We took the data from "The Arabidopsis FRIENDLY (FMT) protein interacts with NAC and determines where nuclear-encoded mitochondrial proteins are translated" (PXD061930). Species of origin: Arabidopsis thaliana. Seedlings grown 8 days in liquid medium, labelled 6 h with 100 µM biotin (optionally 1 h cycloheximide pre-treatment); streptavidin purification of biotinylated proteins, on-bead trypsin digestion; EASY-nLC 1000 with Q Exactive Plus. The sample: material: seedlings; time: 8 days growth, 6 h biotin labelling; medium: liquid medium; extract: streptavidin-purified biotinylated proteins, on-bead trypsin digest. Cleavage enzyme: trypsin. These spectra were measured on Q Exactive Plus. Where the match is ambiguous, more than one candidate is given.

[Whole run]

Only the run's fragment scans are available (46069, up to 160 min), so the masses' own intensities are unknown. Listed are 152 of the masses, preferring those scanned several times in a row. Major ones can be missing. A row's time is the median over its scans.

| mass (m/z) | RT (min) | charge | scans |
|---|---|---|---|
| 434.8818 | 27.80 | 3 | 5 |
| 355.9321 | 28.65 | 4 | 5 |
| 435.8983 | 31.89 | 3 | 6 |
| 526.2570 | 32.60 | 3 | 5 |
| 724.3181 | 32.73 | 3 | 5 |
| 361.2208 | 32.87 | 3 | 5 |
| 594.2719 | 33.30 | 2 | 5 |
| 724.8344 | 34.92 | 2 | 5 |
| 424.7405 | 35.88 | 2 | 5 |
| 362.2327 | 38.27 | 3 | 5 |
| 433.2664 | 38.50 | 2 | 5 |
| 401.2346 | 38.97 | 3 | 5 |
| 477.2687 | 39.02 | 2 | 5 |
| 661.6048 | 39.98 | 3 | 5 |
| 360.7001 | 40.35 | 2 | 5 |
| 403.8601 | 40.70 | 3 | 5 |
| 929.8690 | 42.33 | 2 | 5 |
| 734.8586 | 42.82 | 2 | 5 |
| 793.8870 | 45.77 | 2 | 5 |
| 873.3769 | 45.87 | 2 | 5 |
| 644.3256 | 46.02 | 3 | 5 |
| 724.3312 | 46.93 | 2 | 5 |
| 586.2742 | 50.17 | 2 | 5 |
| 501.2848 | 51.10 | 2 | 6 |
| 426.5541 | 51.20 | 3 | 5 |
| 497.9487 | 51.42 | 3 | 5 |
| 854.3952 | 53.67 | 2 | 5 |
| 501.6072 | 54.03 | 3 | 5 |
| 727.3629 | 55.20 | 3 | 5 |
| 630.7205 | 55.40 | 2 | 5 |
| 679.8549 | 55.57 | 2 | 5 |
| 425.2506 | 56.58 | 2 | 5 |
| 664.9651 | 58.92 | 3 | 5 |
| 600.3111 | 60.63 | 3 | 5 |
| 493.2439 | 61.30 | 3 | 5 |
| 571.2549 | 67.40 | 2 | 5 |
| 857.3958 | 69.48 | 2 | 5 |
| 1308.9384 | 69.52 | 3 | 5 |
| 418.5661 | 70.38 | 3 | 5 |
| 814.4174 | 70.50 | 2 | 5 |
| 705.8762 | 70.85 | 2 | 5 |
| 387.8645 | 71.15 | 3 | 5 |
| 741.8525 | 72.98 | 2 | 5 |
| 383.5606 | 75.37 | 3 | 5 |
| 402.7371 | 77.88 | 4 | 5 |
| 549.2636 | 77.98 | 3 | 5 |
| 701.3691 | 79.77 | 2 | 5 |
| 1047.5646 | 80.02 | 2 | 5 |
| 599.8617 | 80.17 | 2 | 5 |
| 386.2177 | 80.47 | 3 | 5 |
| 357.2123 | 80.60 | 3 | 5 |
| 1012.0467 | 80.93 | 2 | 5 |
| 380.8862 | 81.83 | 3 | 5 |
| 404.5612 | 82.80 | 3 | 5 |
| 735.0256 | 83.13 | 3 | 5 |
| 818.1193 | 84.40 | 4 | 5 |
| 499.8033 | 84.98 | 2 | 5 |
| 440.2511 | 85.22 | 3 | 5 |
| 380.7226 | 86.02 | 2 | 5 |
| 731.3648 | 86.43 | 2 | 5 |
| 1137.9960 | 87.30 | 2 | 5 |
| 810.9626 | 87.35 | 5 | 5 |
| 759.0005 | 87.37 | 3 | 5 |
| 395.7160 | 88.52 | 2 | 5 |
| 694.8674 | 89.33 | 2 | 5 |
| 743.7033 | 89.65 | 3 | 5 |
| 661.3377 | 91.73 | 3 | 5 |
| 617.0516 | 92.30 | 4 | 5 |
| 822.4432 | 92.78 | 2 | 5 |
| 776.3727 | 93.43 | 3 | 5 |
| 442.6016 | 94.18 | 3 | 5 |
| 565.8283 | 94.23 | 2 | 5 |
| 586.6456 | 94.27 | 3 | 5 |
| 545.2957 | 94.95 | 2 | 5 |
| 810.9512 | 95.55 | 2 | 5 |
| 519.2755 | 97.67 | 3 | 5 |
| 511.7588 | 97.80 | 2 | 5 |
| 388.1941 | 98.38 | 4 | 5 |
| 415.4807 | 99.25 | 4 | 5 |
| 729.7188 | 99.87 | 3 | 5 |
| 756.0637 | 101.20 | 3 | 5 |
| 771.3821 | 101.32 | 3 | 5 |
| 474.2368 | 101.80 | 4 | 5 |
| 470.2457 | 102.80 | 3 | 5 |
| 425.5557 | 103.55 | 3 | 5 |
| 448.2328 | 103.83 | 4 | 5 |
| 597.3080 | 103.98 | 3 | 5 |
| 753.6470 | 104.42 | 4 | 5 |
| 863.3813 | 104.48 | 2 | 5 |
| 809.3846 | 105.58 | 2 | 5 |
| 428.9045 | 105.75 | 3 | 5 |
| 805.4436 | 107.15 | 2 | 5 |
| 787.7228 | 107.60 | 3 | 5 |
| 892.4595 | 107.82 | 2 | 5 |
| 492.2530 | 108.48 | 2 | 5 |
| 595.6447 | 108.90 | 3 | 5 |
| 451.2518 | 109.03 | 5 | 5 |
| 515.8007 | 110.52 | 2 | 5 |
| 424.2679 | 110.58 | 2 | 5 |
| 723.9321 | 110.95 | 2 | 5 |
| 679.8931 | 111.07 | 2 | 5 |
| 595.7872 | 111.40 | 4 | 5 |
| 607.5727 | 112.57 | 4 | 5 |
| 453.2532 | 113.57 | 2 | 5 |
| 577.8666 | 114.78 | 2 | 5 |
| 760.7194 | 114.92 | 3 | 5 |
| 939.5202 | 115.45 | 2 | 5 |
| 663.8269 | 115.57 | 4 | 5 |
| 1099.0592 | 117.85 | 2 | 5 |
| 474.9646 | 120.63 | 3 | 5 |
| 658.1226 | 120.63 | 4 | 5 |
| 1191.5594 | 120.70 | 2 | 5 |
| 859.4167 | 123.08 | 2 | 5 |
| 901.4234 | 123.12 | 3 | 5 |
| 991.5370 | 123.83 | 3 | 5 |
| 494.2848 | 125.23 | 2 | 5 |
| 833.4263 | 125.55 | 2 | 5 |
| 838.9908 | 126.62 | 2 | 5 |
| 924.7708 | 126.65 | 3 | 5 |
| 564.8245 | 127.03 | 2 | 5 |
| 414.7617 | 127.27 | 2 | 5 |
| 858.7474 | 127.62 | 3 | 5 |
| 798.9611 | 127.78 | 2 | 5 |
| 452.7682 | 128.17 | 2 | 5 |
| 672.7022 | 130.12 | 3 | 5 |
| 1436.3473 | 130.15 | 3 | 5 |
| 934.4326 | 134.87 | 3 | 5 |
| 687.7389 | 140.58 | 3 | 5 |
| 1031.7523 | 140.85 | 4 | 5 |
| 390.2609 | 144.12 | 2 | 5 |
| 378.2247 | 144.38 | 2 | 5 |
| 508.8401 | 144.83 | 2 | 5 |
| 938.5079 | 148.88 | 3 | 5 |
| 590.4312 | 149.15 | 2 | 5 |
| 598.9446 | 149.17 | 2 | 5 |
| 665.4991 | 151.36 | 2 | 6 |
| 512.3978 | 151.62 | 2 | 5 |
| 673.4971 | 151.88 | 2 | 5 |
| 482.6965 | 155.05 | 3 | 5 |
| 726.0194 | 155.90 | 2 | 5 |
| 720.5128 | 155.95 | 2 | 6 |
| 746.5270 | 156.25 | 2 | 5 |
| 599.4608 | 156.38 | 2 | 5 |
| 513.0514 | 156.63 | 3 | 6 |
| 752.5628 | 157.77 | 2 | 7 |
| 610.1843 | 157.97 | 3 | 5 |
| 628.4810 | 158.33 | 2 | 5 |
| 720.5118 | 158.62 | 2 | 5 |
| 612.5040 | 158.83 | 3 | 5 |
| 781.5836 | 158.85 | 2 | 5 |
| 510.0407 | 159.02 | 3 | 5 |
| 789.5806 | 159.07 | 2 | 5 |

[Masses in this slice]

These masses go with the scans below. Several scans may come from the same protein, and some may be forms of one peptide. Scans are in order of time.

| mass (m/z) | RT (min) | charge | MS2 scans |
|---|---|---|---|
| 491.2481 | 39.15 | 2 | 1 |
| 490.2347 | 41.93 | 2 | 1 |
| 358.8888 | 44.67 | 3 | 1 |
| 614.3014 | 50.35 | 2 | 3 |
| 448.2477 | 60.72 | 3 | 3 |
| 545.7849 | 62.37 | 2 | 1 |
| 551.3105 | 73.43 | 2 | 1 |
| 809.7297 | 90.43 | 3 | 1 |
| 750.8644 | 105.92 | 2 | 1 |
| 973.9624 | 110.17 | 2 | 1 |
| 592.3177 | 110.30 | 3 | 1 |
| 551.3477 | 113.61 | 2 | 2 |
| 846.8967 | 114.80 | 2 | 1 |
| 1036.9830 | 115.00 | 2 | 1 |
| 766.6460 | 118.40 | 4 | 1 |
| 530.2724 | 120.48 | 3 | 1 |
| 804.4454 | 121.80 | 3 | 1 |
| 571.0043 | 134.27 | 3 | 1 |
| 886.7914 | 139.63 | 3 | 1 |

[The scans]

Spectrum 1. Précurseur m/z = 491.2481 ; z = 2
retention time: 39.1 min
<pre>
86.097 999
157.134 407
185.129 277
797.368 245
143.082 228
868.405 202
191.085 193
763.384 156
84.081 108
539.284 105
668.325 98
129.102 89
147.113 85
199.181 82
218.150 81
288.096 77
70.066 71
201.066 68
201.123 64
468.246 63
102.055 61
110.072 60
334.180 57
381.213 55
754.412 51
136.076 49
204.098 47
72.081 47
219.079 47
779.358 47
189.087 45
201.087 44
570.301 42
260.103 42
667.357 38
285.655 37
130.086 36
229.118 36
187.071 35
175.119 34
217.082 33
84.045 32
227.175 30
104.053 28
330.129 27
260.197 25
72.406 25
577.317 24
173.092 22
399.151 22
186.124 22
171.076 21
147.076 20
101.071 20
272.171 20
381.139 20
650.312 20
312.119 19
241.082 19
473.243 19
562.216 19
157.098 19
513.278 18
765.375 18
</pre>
Annotation:
147.113 → y(1) +K
218.150 → y(2) +A
381.213 → y(3) +Y
468.246 → y(4) +S
539.284 → y(5) +A
668.325 → y(6) +E
797.368 → y(7) +E
868.405 → y(8) +A
185.129 → b(2) +LA
129.102 → y(1)-H2O
130.086 → y(1)-NH3
201.123 → y(2)-NH3
650.312 → y(6)-H2O
779.358 → y(7)-H2O
157.134 → a(2)
173.092 → int AE-CO
201.087 → int AE
312.119 → int AEE-H2O
330.129 → int AEE
84.045 → Imm-E-H2O
84.081 → Imm-K-NH3
86.097 → Imm-L/I
102.055 → Imm-E
136.076 → Imm-Y
Likeliest peptide: LAEEASYAK
Estimated confidence: high
From: Kinesin-like protein KIN-7D, mitochondrial (KIN7D, Q8W5R5) (or a close relative)

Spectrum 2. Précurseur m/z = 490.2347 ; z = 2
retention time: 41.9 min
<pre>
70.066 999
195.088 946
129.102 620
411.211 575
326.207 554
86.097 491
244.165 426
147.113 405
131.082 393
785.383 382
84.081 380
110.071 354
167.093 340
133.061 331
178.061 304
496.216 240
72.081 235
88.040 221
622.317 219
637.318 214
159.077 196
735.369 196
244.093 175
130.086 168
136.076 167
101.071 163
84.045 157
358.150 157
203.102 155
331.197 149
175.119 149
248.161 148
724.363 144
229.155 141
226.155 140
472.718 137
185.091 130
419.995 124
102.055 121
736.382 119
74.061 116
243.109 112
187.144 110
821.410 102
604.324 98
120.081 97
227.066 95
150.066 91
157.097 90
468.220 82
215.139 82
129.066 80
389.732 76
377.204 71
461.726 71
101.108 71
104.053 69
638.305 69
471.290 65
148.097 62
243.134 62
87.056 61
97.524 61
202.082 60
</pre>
Annotation:
147.113 → y(1) +K
244.165 → y(2) +P
331.197 → y(3) +S
622.317 → y(6) +GSF
785.383 → y(7) +Y
461.726 → y(8)^2+ +H
195.088 → b(2) +GH
358.150 → b(3) +Y
129.102 → y(1)-H2O
130.086 → y(1)-NH3
226.155 → y(2)-H2O
167.093 → a(2)
70.066 → Imm-P
84.081 → Imm-K-NH3
101.108 → Imm-K
110.071 → Imm-H
120.081 → Imm-F
136.076 → Imm-Y
Likeliest peptide: GHYGSFSPK
Estimated confidence: high
From: Uncharacterized protein F17O14.25 (F17O14.25, Q9C9Y2)

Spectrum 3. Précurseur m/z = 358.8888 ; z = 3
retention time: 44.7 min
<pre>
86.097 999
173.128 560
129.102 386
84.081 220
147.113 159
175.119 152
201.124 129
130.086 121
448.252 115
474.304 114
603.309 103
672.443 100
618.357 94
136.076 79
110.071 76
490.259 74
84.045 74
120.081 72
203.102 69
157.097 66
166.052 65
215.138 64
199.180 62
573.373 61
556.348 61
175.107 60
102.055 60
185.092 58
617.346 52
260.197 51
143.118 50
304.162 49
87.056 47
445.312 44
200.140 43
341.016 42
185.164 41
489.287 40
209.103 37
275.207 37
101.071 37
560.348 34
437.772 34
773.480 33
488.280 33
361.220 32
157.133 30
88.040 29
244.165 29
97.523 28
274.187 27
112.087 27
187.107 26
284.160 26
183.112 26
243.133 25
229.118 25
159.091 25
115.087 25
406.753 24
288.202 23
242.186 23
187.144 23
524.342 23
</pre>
Annotation:
147.113 → y(1) +K
275.207 → y(2) +K
445.312 → y(4) +GL
573.373 → y(5) +Q
672.443 → y(6) +V
773.480 → y(7) +T
437.772 → y(8)^2+ +T
201.124 → b(2) +SL
129.102 → y(1)-H2O
130.086 → y(1)-NH3
556.348 → y(5)-NH3
183.112 → b(2)-H2O
284.160 → b(3)-H2O
173.128 → a(2)
175.107 → int TT-CO
185.092 → int TT-H2O
187.144 → int LT-CO
203.102 → int TT
215.138 → int LT
242.186 → int LK
84.045 → Imm-Q-NH3
84.081 → Imm-K-NH3
86.097 → Imm-L/I
101.071 → Imm-Q
Likeliest peptide: SLTTVQGLKK
Estimated confidence: high
From: Protein translation factor SUI1 homolog 1 (At4g27130, P41568) (or a close relative)

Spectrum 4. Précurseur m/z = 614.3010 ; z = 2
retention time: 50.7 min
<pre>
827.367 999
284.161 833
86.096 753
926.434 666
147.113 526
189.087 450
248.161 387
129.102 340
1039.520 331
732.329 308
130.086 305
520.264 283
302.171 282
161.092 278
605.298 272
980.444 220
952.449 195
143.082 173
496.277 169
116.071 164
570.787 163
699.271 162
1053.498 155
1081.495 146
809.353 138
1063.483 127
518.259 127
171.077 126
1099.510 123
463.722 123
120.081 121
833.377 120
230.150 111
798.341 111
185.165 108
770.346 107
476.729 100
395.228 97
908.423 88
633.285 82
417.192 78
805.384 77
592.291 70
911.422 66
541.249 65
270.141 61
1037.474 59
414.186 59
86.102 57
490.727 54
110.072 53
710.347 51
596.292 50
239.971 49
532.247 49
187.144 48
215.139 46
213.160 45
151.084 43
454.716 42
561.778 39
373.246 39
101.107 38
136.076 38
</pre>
Annotation: none made
Likeliest peptide: none found

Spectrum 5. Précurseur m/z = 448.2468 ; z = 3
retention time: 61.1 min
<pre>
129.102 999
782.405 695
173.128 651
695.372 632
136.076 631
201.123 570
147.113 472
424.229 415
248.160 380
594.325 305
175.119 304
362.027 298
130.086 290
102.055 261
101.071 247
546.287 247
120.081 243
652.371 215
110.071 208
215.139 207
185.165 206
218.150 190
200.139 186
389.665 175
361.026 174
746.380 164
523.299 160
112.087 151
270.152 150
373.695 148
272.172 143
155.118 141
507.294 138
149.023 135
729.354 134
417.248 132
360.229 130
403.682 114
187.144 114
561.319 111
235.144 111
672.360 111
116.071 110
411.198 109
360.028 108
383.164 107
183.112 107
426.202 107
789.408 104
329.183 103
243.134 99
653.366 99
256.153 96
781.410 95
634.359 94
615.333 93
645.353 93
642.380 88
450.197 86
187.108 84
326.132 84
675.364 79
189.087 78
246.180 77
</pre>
Annotation:
175.119 → y(1) +R
417.248 → y(3) +LE
546.287 → y(4) +E
645.353 → y(5) +V
200.139 → b(2) +KA
183.112 → b(2)-NH3
101.071 → Imm-Q
102.055 → Imm-E
112.087 → Imm-R-NH3
Likeliest peptide: KAQLQEVELER
Estimated confidence: medium
From: Regulator of chromosome condensation (RCC1) family with FYVE zinc finger domain-containing protein (At5g19420, F4K148), if the peptide is right

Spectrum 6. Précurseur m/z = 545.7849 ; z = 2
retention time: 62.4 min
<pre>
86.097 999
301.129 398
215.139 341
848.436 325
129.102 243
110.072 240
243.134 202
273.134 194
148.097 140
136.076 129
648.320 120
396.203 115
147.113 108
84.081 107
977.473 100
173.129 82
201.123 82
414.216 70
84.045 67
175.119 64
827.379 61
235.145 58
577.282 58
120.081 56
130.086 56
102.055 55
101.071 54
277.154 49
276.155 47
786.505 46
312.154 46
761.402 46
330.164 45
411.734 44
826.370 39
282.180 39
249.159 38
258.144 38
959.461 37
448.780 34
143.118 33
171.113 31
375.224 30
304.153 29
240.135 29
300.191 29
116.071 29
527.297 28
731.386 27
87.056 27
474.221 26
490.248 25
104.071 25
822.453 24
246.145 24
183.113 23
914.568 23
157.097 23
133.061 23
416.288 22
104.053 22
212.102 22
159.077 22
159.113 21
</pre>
Annotation:
147.113 → y(1) +K
276.155 → y(2) +E
375.224 → y(3) +V
490.248 → y(4) +D
577.282 → y(5) +S
648.320 → y(6) +A
761.402 → y(7) +L
848.436 → y(8) +S
977.473 → y(9) +E
243.134 → b(2) +IE
330.164 → b(3) +S
129.102 → y(1)-H2O
130.086 → y(1)-NH3
258.144 → y(2)-H2O
959.461 → y(9)-H2O
312.154 → b(3)-H2O
215.139 → a(2)
159.077 → int AS
173.129 → int SL-CO
183.113 → int SL-H2O
201.123 → int SL
84.045 → Imm-E-H2O
84.081 → Imm-K-NH3
86.097 → Imm-L/I
102.055 → Imm-E
Likeliest peptide: IESLASDVEK
Estimated confidence: high
From: Uncharacterized protein F17O14.25 (F17O14.25, Q9C9Y2)

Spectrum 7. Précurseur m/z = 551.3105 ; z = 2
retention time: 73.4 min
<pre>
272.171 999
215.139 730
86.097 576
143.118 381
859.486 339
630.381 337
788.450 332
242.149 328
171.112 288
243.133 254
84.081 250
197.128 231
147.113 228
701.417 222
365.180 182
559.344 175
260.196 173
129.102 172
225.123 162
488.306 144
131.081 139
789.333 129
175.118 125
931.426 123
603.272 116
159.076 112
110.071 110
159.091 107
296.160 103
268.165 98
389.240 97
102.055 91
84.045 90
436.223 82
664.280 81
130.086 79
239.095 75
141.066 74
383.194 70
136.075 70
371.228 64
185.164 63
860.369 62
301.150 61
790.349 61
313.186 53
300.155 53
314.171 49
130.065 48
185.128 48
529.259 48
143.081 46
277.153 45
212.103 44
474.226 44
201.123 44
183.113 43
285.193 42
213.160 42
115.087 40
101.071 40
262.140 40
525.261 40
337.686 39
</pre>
Annotation:
147.113 → y(1) +K
260.196 → y(2) +L
389.240 → y(3) +E
488.306 → y(4) +V
559.344 → y(5) +A
630.381 → y(6) +A
701.417 → y(7) +A
788.450 → y(8) +S
859.486 → y(9) +A
243.133 → b(2) +EL
314.171 → b(3) +A
129.102 → y(1)-H2O
130.086 → y(1)-NH3
371.228 → y(3)-H2O
225.123 → b(2)-H2O
296.160 → b(3)-H2O
383.194 → b(4)-H2O
525.261 → b(6)-H2O
102.055 → a(1)
215.139 → a(2)
115.087 → int AA-CO
131.081 → int AS-CO
141.066 → int AS-H2O
143.081 → int AA
143.118 → int AV-CO
159.076 → int AS
171.112 → int AV
185.128 → int LA
242.149 → int AAV
300.155 → int AVE
301.150 → int ASAA
313.186 → int AAAV
84.045 → Imm-E-H2O
84.081 → Imm-K-NH3
86.097 → Imm-L/I
Likeliest peptide: ELASAAAVELK
Estimated confidence: high
From: Kinesin-like protein KIN-7D, mitochondrial (KIN7D, Q8W5R5)

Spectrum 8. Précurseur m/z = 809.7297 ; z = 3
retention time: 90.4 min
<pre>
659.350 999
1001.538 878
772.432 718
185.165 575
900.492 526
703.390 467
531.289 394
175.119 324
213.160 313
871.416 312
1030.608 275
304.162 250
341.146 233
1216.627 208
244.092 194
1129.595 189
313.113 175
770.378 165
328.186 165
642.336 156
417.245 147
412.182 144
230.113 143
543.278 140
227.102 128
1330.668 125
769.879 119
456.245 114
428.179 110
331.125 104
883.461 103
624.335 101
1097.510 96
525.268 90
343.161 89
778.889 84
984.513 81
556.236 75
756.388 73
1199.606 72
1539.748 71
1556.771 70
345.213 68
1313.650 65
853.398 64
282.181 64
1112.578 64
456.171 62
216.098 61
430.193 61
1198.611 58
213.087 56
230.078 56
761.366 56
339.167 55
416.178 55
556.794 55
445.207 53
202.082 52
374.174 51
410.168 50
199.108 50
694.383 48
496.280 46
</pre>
Annotation:
175.119 → y(1) +R
304.162 → y(2) +E
417.245 → y(3) +L
531.289 → y(4) +N
659.350 → y(5) +Q
772.432 → y(6) +I
900.492 → y(7) +Q
1001.538 → y(8) +T
1129.595 → y(9) +Q
1216.627 → y(10) +S
1330.668 → y(11) +N
1556.771 → y(13) +PE
778.889 → y(13)^2+
213.160 → b(2) +LV
328.186 → b(3) +D
456.245 → b(4) +Q
543.278 → b(5) +S
756.388 → b(7) +VN
871.416 → b(8) +D
1097.510 → b(10) +PE
883.461 → y(7)-NH3
984.513 → y(8)-NH3
1112.578 → y(9)-NH3
556.794 → y(9)-NH3^2+
1198.611 → y(10)-H2O
1199.606 → y(10)-NH3
1313.650 → y(11)-NH3
1539.748 → y(13)-NH3
769.879 → y(13)-H2O^2+
770.378 → y(13)-NH3^2+
525.268 → b(5)-H2O
624.335 → b(6)-H2O
853.398 → b(8)-H2O
185.165 → a(2)
199.108 → int PE-CO
202.082 → int NS
213.087 → int DP
216.098 → int QS
227.102 → int PE
230.078 → int ND
230.113 → int QT
244.092 → int DQ
313.113 → int DQS-H2O
331.125 → int DQS
341.146 → int PEN
343.161 → int VDQ
416.178 → int SVND
428.179 → int PENS
430.193 → int VDQS
445.207 → int SQTQ
456.171 → int NDPE
556.236 → int PENSQ
Likeliest peptide: LVDQSVNDPENSQTQIQNLER
Estimated confidence: high
From: Kinesin-like protein KIN-7D, mitochondrial (KIN7D, Q8W5R5)

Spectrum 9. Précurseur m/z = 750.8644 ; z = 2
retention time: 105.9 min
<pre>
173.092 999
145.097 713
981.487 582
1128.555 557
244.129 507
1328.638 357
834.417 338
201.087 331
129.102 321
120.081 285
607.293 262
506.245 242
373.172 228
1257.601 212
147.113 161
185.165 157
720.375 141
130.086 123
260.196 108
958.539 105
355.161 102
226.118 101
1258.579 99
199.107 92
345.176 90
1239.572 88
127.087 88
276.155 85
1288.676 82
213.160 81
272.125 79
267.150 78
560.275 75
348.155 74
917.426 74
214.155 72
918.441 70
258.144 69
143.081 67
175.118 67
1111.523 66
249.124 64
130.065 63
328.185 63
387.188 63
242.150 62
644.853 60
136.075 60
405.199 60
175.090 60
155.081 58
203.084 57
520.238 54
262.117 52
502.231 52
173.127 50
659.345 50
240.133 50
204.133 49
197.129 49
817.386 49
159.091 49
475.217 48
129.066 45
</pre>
Annotation:
147.113 → y(1) +K
276.155 → y(2) +E
405.199 → y(3) +E
506.245 → y(4) +T
607.293 → y(5) +T
720.375 → y(6) +L
834.417 → y(7) +N
981.487 → y(8) +F
1128.555 → y(9) +F
1257.601 → y(10) +E
1328.638 → y(11) +A
173.092 → b(2) +TA
244.129 → b(3) +A
373.172 → b(4) +E
520.238 → b(5) +F
129.102 → y(1)-H2O
130.086 → y(1)-NH3
258.144 → y(2)-H2O
387.188 → y(3)-H2O
817.386 → y(7)-NH3
1111.523 → y(9)-NH3
155.081 → b(2)-H2O
226.118 → b(3)-H2O
355.161 → b(4)-H2O
502.231 → b(5)-H2O
145.097 → a(2)
345.176 → a(4)
143.081 → int AA
201.087 → int AE
262.117 → int FN
272.125 → int AAE
348.155 → int AEF
120.081 → Imm-F
Likeliest peptide: TAAEFFNLTTEEK
Estimated confidence: high
From: 2-oxoglutarate (2OG) and Fe(II)-dependent oxygenase superfamily protein (At3g19000, Q9LJ66)

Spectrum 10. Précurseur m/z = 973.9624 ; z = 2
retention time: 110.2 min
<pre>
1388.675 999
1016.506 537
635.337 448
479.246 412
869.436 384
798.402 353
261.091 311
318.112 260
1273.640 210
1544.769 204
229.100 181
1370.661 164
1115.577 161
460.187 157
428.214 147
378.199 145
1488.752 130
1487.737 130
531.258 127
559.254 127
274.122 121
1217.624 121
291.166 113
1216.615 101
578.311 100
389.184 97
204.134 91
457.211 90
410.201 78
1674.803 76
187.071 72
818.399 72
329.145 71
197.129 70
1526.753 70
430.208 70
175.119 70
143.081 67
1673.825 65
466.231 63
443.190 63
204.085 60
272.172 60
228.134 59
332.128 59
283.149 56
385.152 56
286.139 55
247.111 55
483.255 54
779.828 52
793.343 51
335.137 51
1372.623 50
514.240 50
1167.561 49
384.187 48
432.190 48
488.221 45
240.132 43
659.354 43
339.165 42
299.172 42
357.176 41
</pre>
Annotation:
204.134 → y(2) +GK
291.166 → y(3) +S
378.199 → y(4) +S
479.246 → y(5) +T
578.311 → y(6) +V
635.337 → y(7) +G
798.402 → y(8) +Y
869.436 → y(9) +A
1016.506 → y(10) +F
1115.577 → y(11) +V
1216.615 → y(12) +T
1273.640 → y(13) +G
1388.675 → y(14) +N(+0.98)
1487.737 → y(15) +V
1544.769 → y(16) +G
143.081 → b(2) +AA
274.122 → b(3) +M
460.187 → b(5) +EG
559.254 → b(6) +V
1370.661 → y(14)-H2O
1526.753 → y(16)-H2O
385.152 → b(4)-H2O
432.190 → a(5)
531.258 → a(6)
187.071 → int EG
261.091 → int ME
286.139 → int EGV
318.112 → int MEG
329.145 → int GVN(+0.98)G
332.128 → int AME
1217.624 → y(12) isotope
1488.752 → y(15) isotope
Likeliest peptide: AAMEGVN(+0.98)GTVFAYGVTSSGK
Estimated confidence: high
From: Kinesin-like protein KIN-7D, mitochondrial (KIN7D, Q8W5R5) (or a close relative)

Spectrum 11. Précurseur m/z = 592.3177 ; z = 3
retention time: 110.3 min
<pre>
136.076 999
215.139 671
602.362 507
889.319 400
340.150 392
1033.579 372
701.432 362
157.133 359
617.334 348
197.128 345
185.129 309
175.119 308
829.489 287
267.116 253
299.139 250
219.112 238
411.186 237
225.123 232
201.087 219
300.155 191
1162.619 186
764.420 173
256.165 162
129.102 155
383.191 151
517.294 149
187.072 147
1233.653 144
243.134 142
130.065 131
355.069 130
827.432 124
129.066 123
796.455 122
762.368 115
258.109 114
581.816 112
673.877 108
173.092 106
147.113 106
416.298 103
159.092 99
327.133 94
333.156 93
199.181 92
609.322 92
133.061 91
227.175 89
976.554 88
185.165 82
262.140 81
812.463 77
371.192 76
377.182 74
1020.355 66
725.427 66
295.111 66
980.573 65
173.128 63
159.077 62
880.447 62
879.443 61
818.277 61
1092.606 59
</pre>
Annotation:
175.119 → y(1) +R
416.298 → y(3) +LK
602.362 → y(5) +GE
701.432 → y(6) +V
829.489 → y(7) +Q
976.554 → y(8) +F
1033.579 → y(9) +G
517.294 → y(9)^2+
1162.619 → y(10) +E
581.816 → y(10)^2+
1233.653 → y(11) +A
617.334 → y(11)^2+
673.877 → y(12)^2+ +L
243.134 → b(2) +EI
812.463 → y(7)-NH3
225.123 → b(2)-H2O
340.150 → b(3)-H2O
411.186 → b(4)-H2O
215.139 → a(2)
157.133 → int AL-CO
159.077 → int DA-CO
173.092 → int AE-CO
185.129 → int AL
187.072 → int DA
201.087 → int AE
256.165 → int ALA
258.109 → int AEG
300.155 → int IDA
333.156 → int GFQ
371.192 → int DALA
Likeliest peptide: EIDALAEGFQVGELKR
Estimated confidence: high
From: Uncharacterized protein F17O14.25 (F17O14.25, Q9C9Y2)

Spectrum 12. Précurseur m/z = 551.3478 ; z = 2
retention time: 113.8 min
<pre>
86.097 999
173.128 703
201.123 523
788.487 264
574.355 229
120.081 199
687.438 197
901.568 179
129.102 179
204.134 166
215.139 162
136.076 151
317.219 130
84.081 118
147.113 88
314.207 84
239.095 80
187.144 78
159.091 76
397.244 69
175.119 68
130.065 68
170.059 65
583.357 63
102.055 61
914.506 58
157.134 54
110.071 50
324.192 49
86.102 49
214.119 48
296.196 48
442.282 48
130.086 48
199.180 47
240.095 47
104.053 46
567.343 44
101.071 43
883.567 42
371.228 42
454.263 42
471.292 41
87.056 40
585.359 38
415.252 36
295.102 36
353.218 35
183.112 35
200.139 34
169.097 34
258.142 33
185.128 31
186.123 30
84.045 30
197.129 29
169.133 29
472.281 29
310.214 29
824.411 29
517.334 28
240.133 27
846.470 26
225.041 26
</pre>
Annotation:
147.113 → y(1) +K
204.134 → y(2) +G
317.219 → y(3) +I
517.334 → y(5) +TV
574.355 → y(6) +G
687.438 → y(7) +L
788.487 → y(8) +T
901.568 → y(9) +L
201.123 → b(2) +SL
314.207 → b(3) +L
415.252 → b(4) +T
585.359 → b(6) +LG
129.102 → y(1)-H2O
130.086 → y(1)-NH3
186.123 → y(2)-H2O
883.567 → y(9)-H2O
442.282 → y(9)-H2O^2+
183.112 → b(2)-H2O
296.196 → b(3)-H2O
397.244 → b(4)-H2O
173.128 → a(2)
187.144 → int LT-CO
197.129 → int LT-H2O
215.139 → int LT
240.133 → int GTV-H2O
258.142 → int GTV
371.228 → int LGTV
84.081 → Imm-K-NH3
86.097 → Imm-L/I
Likeliest peptide: SLLTLGTVIGK
Estimated confidence: high
From: Kinesin-like protein KIN-7D, mitochondrial (KIN7D, Q8W5R5) (or a close relative)

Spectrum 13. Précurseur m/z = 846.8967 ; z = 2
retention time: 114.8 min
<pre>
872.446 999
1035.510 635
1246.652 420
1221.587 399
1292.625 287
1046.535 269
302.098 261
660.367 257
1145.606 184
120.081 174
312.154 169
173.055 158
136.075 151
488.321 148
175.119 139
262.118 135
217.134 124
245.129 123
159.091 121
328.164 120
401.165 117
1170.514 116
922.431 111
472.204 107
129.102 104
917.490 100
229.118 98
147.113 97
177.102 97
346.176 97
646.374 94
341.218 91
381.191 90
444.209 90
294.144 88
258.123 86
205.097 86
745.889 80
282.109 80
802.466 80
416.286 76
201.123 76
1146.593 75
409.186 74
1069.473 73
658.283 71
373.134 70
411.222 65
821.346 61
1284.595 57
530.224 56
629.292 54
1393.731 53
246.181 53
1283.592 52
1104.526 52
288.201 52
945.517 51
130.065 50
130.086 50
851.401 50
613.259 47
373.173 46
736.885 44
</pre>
Annotation:
175.119 → y(1) +R
488.321 → y(4) +TLV
660.367 → y(6) +GD
872.446 → y(8) +PD
1035.510 → y(9) +Y
1221.587 → y(10) +W
1292.625 → y(11) +A
173.055 → b(2) +GD
302.098 → b(3) +E
401.165 → b(4) +V
472.204 → b(5) +A
658.283 → b(6) +W
821.346 → b(7) +Y
373.173 → a(4)
444.209 → a(5)
201.123 → int EV-CO
229.118 → int EV
258.123 → int AW
136.075 → Imm-Y
159.091 → Imm-W
Likeliest peptide: GDEVAWYPDGDTLVR
Estimated confidence: high
From: Kinesin-like protein KIN-7D, mitochondrial (KIN7D, Q8W5R5)
Likely also present: DSPFTVEDGVTEAVVK, charge 2, m/z 846.92; its peaks: y(1) 147.113, y(2) 246.181, y(4) 416.286, y(6) 646.374, y(8) 802.466, y(9) 917.490, y(10) 1046.535, y(11) 1145.606, y(12) 1246.652

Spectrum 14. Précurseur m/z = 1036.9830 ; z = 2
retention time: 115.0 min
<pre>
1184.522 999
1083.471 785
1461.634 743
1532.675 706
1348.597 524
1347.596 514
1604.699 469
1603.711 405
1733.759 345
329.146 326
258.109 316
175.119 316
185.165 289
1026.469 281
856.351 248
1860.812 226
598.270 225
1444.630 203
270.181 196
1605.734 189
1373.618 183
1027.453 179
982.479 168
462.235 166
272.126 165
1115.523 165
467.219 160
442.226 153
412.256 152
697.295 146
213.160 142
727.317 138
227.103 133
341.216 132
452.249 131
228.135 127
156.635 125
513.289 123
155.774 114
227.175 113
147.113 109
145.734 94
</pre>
Annotation:
175.119 → y(1) +R
467.219 → y(3) +YE
598.270 → y(4) +M
727.317 → y(5) +E
856.351 → y(6) +E
1026.469 → y(8) +GI
1083.471 → y(9) +G
1184.522 → y(10) +T
1347.596 → y(11) +Y
1461.634 → y(12) +N
1532.675 → y(13) +A
1603.711 → y(14) +A
1860.812 → y(17) +GAE
213.160 → b(2) +LV
270.181 → b(3) +G
341.216 → b(4) +A
1444.630 → y(12)-NH3
452.249 → b(5)-H2O
185.165 → a(2)
228.135 → int VGA
258.109 → int GAE
272.126 → int AEA
329.146 → int GAEA
1348.597 → y(11) isotope
Likeliest peptide: LVGAEAANYTGGIEEMYER
Estimated confidence: high
From: Uncharacterized protein F17O14.25 (F17O14.25, Q9C9Y2)

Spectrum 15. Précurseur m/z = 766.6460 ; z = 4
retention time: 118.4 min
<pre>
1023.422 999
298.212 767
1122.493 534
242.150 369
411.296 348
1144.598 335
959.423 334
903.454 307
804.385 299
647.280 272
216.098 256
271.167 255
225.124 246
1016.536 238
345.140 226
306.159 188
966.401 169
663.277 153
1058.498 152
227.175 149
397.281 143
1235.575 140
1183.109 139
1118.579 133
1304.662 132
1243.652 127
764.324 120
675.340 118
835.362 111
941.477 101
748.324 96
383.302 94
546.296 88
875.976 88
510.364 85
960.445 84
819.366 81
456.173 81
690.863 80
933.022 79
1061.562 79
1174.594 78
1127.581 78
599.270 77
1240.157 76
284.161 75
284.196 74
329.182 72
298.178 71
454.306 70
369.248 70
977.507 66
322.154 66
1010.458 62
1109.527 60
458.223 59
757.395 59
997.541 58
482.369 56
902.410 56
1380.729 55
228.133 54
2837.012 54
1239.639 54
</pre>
Annotation:
546.296 → y(5)
675.340 → y(6) +E
804.385 → y(7) +E
903.454 → y(8) +V
1016.536 → y(9) +I
1144.598 → y(10) +Q
1243.652 → y(11) +V
1380.729 → y(12) +H
690.863 → y(12)^2+
875.976 → y(15)^2+ +KLE
1061.562 → y(18)^2+ +EEL
1118.579 → y(19)^2+ +N
1183.109 → y(20)^2+ +E
1239.639 → y(21)^2+ +I
941.477 → y(24)^3+ +SQE
242.150 → b(2) +IQ
329.182 → b(3) +S
1127.581 → y(10)-NH3
1174.594 → y(20)-NH3^2+
225.124 → b(2)-NH3
345.140 → int SQE
458.223 → int SQEI
Likeliest peptide: IQSQEIENEELKLEHVQIVEENSGLR
Estimated confidence: high
From: Kinesin-like protein KIN-7D, mitochondrial (KIN7D, Q8W5R5)

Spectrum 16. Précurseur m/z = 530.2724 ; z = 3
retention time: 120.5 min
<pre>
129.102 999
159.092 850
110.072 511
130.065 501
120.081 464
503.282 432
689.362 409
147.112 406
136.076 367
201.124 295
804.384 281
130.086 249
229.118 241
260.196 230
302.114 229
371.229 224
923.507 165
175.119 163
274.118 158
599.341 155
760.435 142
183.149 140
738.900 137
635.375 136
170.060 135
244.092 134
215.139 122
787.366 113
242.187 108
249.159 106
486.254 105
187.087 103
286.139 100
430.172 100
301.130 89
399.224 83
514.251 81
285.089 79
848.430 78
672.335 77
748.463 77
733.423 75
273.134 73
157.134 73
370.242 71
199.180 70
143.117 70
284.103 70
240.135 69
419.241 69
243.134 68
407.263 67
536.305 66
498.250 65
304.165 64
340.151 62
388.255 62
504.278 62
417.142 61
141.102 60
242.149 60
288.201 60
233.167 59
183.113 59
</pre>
Annotation:
147.112 → y(1) +K
260.196 → y(2) +L
388.255 → y(3) +Q
503.282 → y(4) +D
689.362 → y(5) +W
804.384 → y(6) +D
242.187 → b(2) +IK
371.229 → b(3) +E
599.341 → b(5) +LD
129.102 → y(1)-H2O
130.086 → y(1)-NH3
370.242 → y(3)-H2O
486.254 → y(4)-NH3
672.335 → y(5)-NH3
787.366 → y(6)-NH3
417.142 → int DWD
430.172 → int WDQ
159.092 → Imm-W
Likeliest peptide: IKELDWDWDQLK
Estimated confidence: high
From: Carbamoyl phosphate synthase arginine-specific large chain, chloroplastic (CARB, Q42601)
Likely also present: LDLEENKIVEFIK, charge 3, m/z 530.63; its peaks: b(2) 229.118, y(3) 407.263, y(4) 536.305, y(5) 635.375, y(6) 748.463

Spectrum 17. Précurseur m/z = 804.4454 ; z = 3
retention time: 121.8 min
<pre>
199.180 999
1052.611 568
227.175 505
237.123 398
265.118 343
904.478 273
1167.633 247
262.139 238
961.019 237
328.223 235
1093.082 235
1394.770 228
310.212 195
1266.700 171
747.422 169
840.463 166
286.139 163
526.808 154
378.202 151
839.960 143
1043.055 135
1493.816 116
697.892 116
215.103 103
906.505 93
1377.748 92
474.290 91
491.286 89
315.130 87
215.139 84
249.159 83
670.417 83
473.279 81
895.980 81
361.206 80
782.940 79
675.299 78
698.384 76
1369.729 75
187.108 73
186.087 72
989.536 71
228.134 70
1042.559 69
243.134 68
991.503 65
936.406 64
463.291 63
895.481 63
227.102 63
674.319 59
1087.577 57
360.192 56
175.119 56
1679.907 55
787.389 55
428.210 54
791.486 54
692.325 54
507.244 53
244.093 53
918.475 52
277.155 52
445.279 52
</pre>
Annotation:
262.139 → y(2) +DK
361.206 → y(3) +V
474.290 → y(4) +L
670.417 → y(6) +PV
1052.611 → y(9) +PER
526.808 → y(9)^2+
1167.633 → y(10) +D
1266.700 → y(11) +V
1394.770 → y(12) +Q
697.892 → y(12)^2+
1493.816 → y(13) +V
747.422 → y(13)^2+
782.940 → y(14)^2+ +A
839.960 → y(15)^2+ +N
904.478 → y(16)^2+ +E
961.019 → y(17)^2+ +L
1042.559 → y(18)^2+ +Y
1093.082 → y(19)^2+ +T
227.175 → b(2) +LI
328.223 → b(3) +T
491.286 → b(4) +Y
1377.748 → y(12)-NH3
895.481 → y(16)-H2O^2+
895.980 → y(16)-NH3^2+
310.212 → b(3)-H2O
473.279 → b(4)-H2O
199.180 → a(2)
463.291 → a(4)
186.087 → int NA
187.108 → int VD-CO
215.103 → int VD
215.139 → int IT
227.102 → int PE
228.134 → int VQ
237.123 → int TY-CO
243.134 → int LE
244.093 → int EN
249.159 → int YL-CO
265.118 → int TY
277.155 → int YL
315.130 → int ENA
360.192 → int ITY-H2O
378.202 → int ITY
507.244 → int TYLE
840.463 → y(15)^2+ isotope
1043.055 → y(18)^2+ isotope
Likeliest peptide: LITYLENAVQVDPERPVLVDK
Estimated confidence: high
From: Carbamoyl phosphate synthase arginine-specific large chain, chloroplastic (CARB, Q42601)

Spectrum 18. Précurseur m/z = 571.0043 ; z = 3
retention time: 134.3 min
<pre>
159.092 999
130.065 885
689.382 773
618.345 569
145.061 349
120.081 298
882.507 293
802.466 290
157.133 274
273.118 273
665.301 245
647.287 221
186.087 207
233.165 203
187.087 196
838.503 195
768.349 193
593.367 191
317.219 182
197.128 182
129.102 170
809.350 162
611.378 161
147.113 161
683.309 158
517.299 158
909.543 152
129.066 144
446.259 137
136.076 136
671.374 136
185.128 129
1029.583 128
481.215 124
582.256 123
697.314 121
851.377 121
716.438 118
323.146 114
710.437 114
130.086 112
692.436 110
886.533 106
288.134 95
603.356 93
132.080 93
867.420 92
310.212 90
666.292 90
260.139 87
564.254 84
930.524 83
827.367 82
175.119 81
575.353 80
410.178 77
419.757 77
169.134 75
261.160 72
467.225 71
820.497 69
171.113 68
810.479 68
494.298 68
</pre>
Annotation:
147.113 → y(1) +K
317.219 → y(3) +GI
446.259 → y(4) +E
517.299 → y(5) +A
618.345 → y(6) +T
689.382 → y(7) +A
802.466 → y(8) +L
930.524 → y(10) +GA
197.128 → b(2) +VP
611.378 → b(6)
710.437 → b(7) +V
838.503 → b(9) +AG
909.543 → b(10) +A
129.102 → y(1)-H2O
130.086 → y(1)-NH3
671.374 → y(7)-H2O
593.367 → b(6)-H2O
692.436 → b(7)-H2O
820.497 → b(9)-H2O
169.134 → a(2)
310.212 → int PVI
Likeliest peptide: VPVITTVAGALATAEGIK
Estimated confidence: high
From: Carbamoyl phosphate synthase arginine-specific large chain, chloroplastic (CARB, Q42601)

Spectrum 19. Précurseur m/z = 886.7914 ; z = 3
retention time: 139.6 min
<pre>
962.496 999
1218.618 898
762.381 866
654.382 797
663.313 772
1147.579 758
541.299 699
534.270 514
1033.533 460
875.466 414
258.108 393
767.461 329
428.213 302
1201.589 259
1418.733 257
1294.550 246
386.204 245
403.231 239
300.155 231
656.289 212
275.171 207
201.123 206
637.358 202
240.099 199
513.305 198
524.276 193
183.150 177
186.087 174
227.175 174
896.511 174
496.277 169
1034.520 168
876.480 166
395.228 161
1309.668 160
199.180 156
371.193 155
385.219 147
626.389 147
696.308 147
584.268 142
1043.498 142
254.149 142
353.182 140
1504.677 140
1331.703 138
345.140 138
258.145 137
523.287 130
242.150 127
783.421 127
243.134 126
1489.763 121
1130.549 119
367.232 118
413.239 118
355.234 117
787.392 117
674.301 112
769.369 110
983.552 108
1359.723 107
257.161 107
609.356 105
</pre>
Annotation:
275.171 → y(2) +QK
403.231 → y(3) +Q
534.270 → y(4) +M
663.313 → y(5) +E
762.381 → y(6) +V
875.466 → y(7) +L
962.496 → y(8) +S
1033.533 → y(9) +A
1147.579 → y(10) +N
1218.618 → y(11) +A
1331.703 → y(12) +I
1418.733 → y(13) +S
1489.763 → y(14) +A
300.155 → b(3) +GLE
428.213 → b(4) +Q
541.299 → b(5) +L
654.382 → b(6) +I
767.461 → b(7) +I
896.511 → b(8) +E
983.552 → b(9) +S
257.161 → y(2)-H2O
258.145 → y(2)-NH3
385.219 → y(3)-H2O
386.204 → y(3)-NH3
1130.549 → y(10)-NH3
1201.589 → y(11)-NH3
523.287 → b(5)-H2O
524.276 → b(5)-NH3
637.358 → b(6)-NH3
1309.668 → b(13)-H2O
513.305 → a(5)
626.389 → a(6)
186.087 → int AN
199.180 → int LI-CO
201.123 → int SI
227.175 → int LI
240.099 → int EQ-H2O
242.150 → int QL
243.134 → int LE
258.108 → int EQ
345.140 → int SGEA
353.182 → int LEQ-H2O
355.234 → int QLI
371.193 → int LEQ
Likeliest peptide: GLEQLIIESGEASIANASLVEMQQK
Estimated confidence: high
From: Kinesin-like protein KIN-7D, mitochondrial (KIN7D, Q8W5R5)

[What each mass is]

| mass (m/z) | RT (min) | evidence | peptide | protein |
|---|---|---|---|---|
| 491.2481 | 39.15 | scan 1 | LAEEASYAK | KIN7D (or a close relative) |
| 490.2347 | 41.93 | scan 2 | GHYGSFSPK | F17O14.25 |
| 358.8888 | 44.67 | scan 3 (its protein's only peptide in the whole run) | SLTTVQGLKK | At4g27130 (or a close relative) (rests on one peptide) |
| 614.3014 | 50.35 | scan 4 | unknown | - |
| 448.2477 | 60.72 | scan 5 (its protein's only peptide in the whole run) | KAQLQEVELER (uncertain) | Regulator of chromosome condensation (RCC1) family with FYVE zinc finger domain-containing protein (F4K148), if the peptide is right (rests on one peptide) |
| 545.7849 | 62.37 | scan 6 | IESLASDVEK | F17O14.25 |
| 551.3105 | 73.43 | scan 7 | ELASAAAVELK | KIN7D |
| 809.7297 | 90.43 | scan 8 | LVDQSVNDPENSQTQIQNLER | KIN7D |
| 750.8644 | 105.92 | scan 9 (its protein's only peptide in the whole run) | TAAEFFNLTTEEK | 2-oxoglutarate (2OG) and Fe(II)-dependent oxygenase superfamily protein (Q9LJ66) (rests on one peptide) |
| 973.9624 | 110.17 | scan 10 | AAMEGVN(+0.98)GTVFAYGVTSSGK | KIN7D (or a close relative) |
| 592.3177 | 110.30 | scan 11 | EIDALAEGFQVGELKR | F17O14.25 |
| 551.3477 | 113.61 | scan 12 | SLLTLGTVIGK | KIN7D (or a close relative) |
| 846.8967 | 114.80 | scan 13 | GDEVAWYPDGDTLVR | KIN7D |
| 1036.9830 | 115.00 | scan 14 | LVGAEAANYTGGIEEMYER | F17O14.25 |
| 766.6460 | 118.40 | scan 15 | IQSQEIENEELKLEHVQIVEENSGLR | KIN7D |
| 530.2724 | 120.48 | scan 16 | IKELDWDWDQLK | CARB |
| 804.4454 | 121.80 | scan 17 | LITYLENAVQVDPERPVLVDK | CARB |
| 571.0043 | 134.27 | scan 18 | VPVITTVAGALATAEGIK | CARB |
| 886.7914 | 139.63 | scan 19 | GLEQLIIESGEASIANASLVEMQQK | KIN7D |

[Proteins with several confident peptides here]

- Scans 1, 7, 8, 10, 12, 13, 15 and 19: 8 peptides of Kinesin-like protein KIN-7D, mitochondrial (KIN7D, Q8W5R5). These scans cover residues 116-130, 165-184, 346-356, 610-630, 641-665, 744-769 and 775-794 of its 1055 residues. 3 of the peptides could also come from a close relative.
- Scans 2, 6, 11 and 14: 4 peptides of Uncharacterized protein F17O14.25 (F17O14.25, Q9C9Y2). These scans cover residues 197-205, 241-275 and 280-289 of its 378 residues.
- Scans 16, 17 and 18: 3 peptides of Carbamoyl phosphate synthase arginine-specific large chain, chloroplastic (CARB, Q42601). These scans cover residues 505-516, 837-857 and 1144-1161 of its 1187 residues.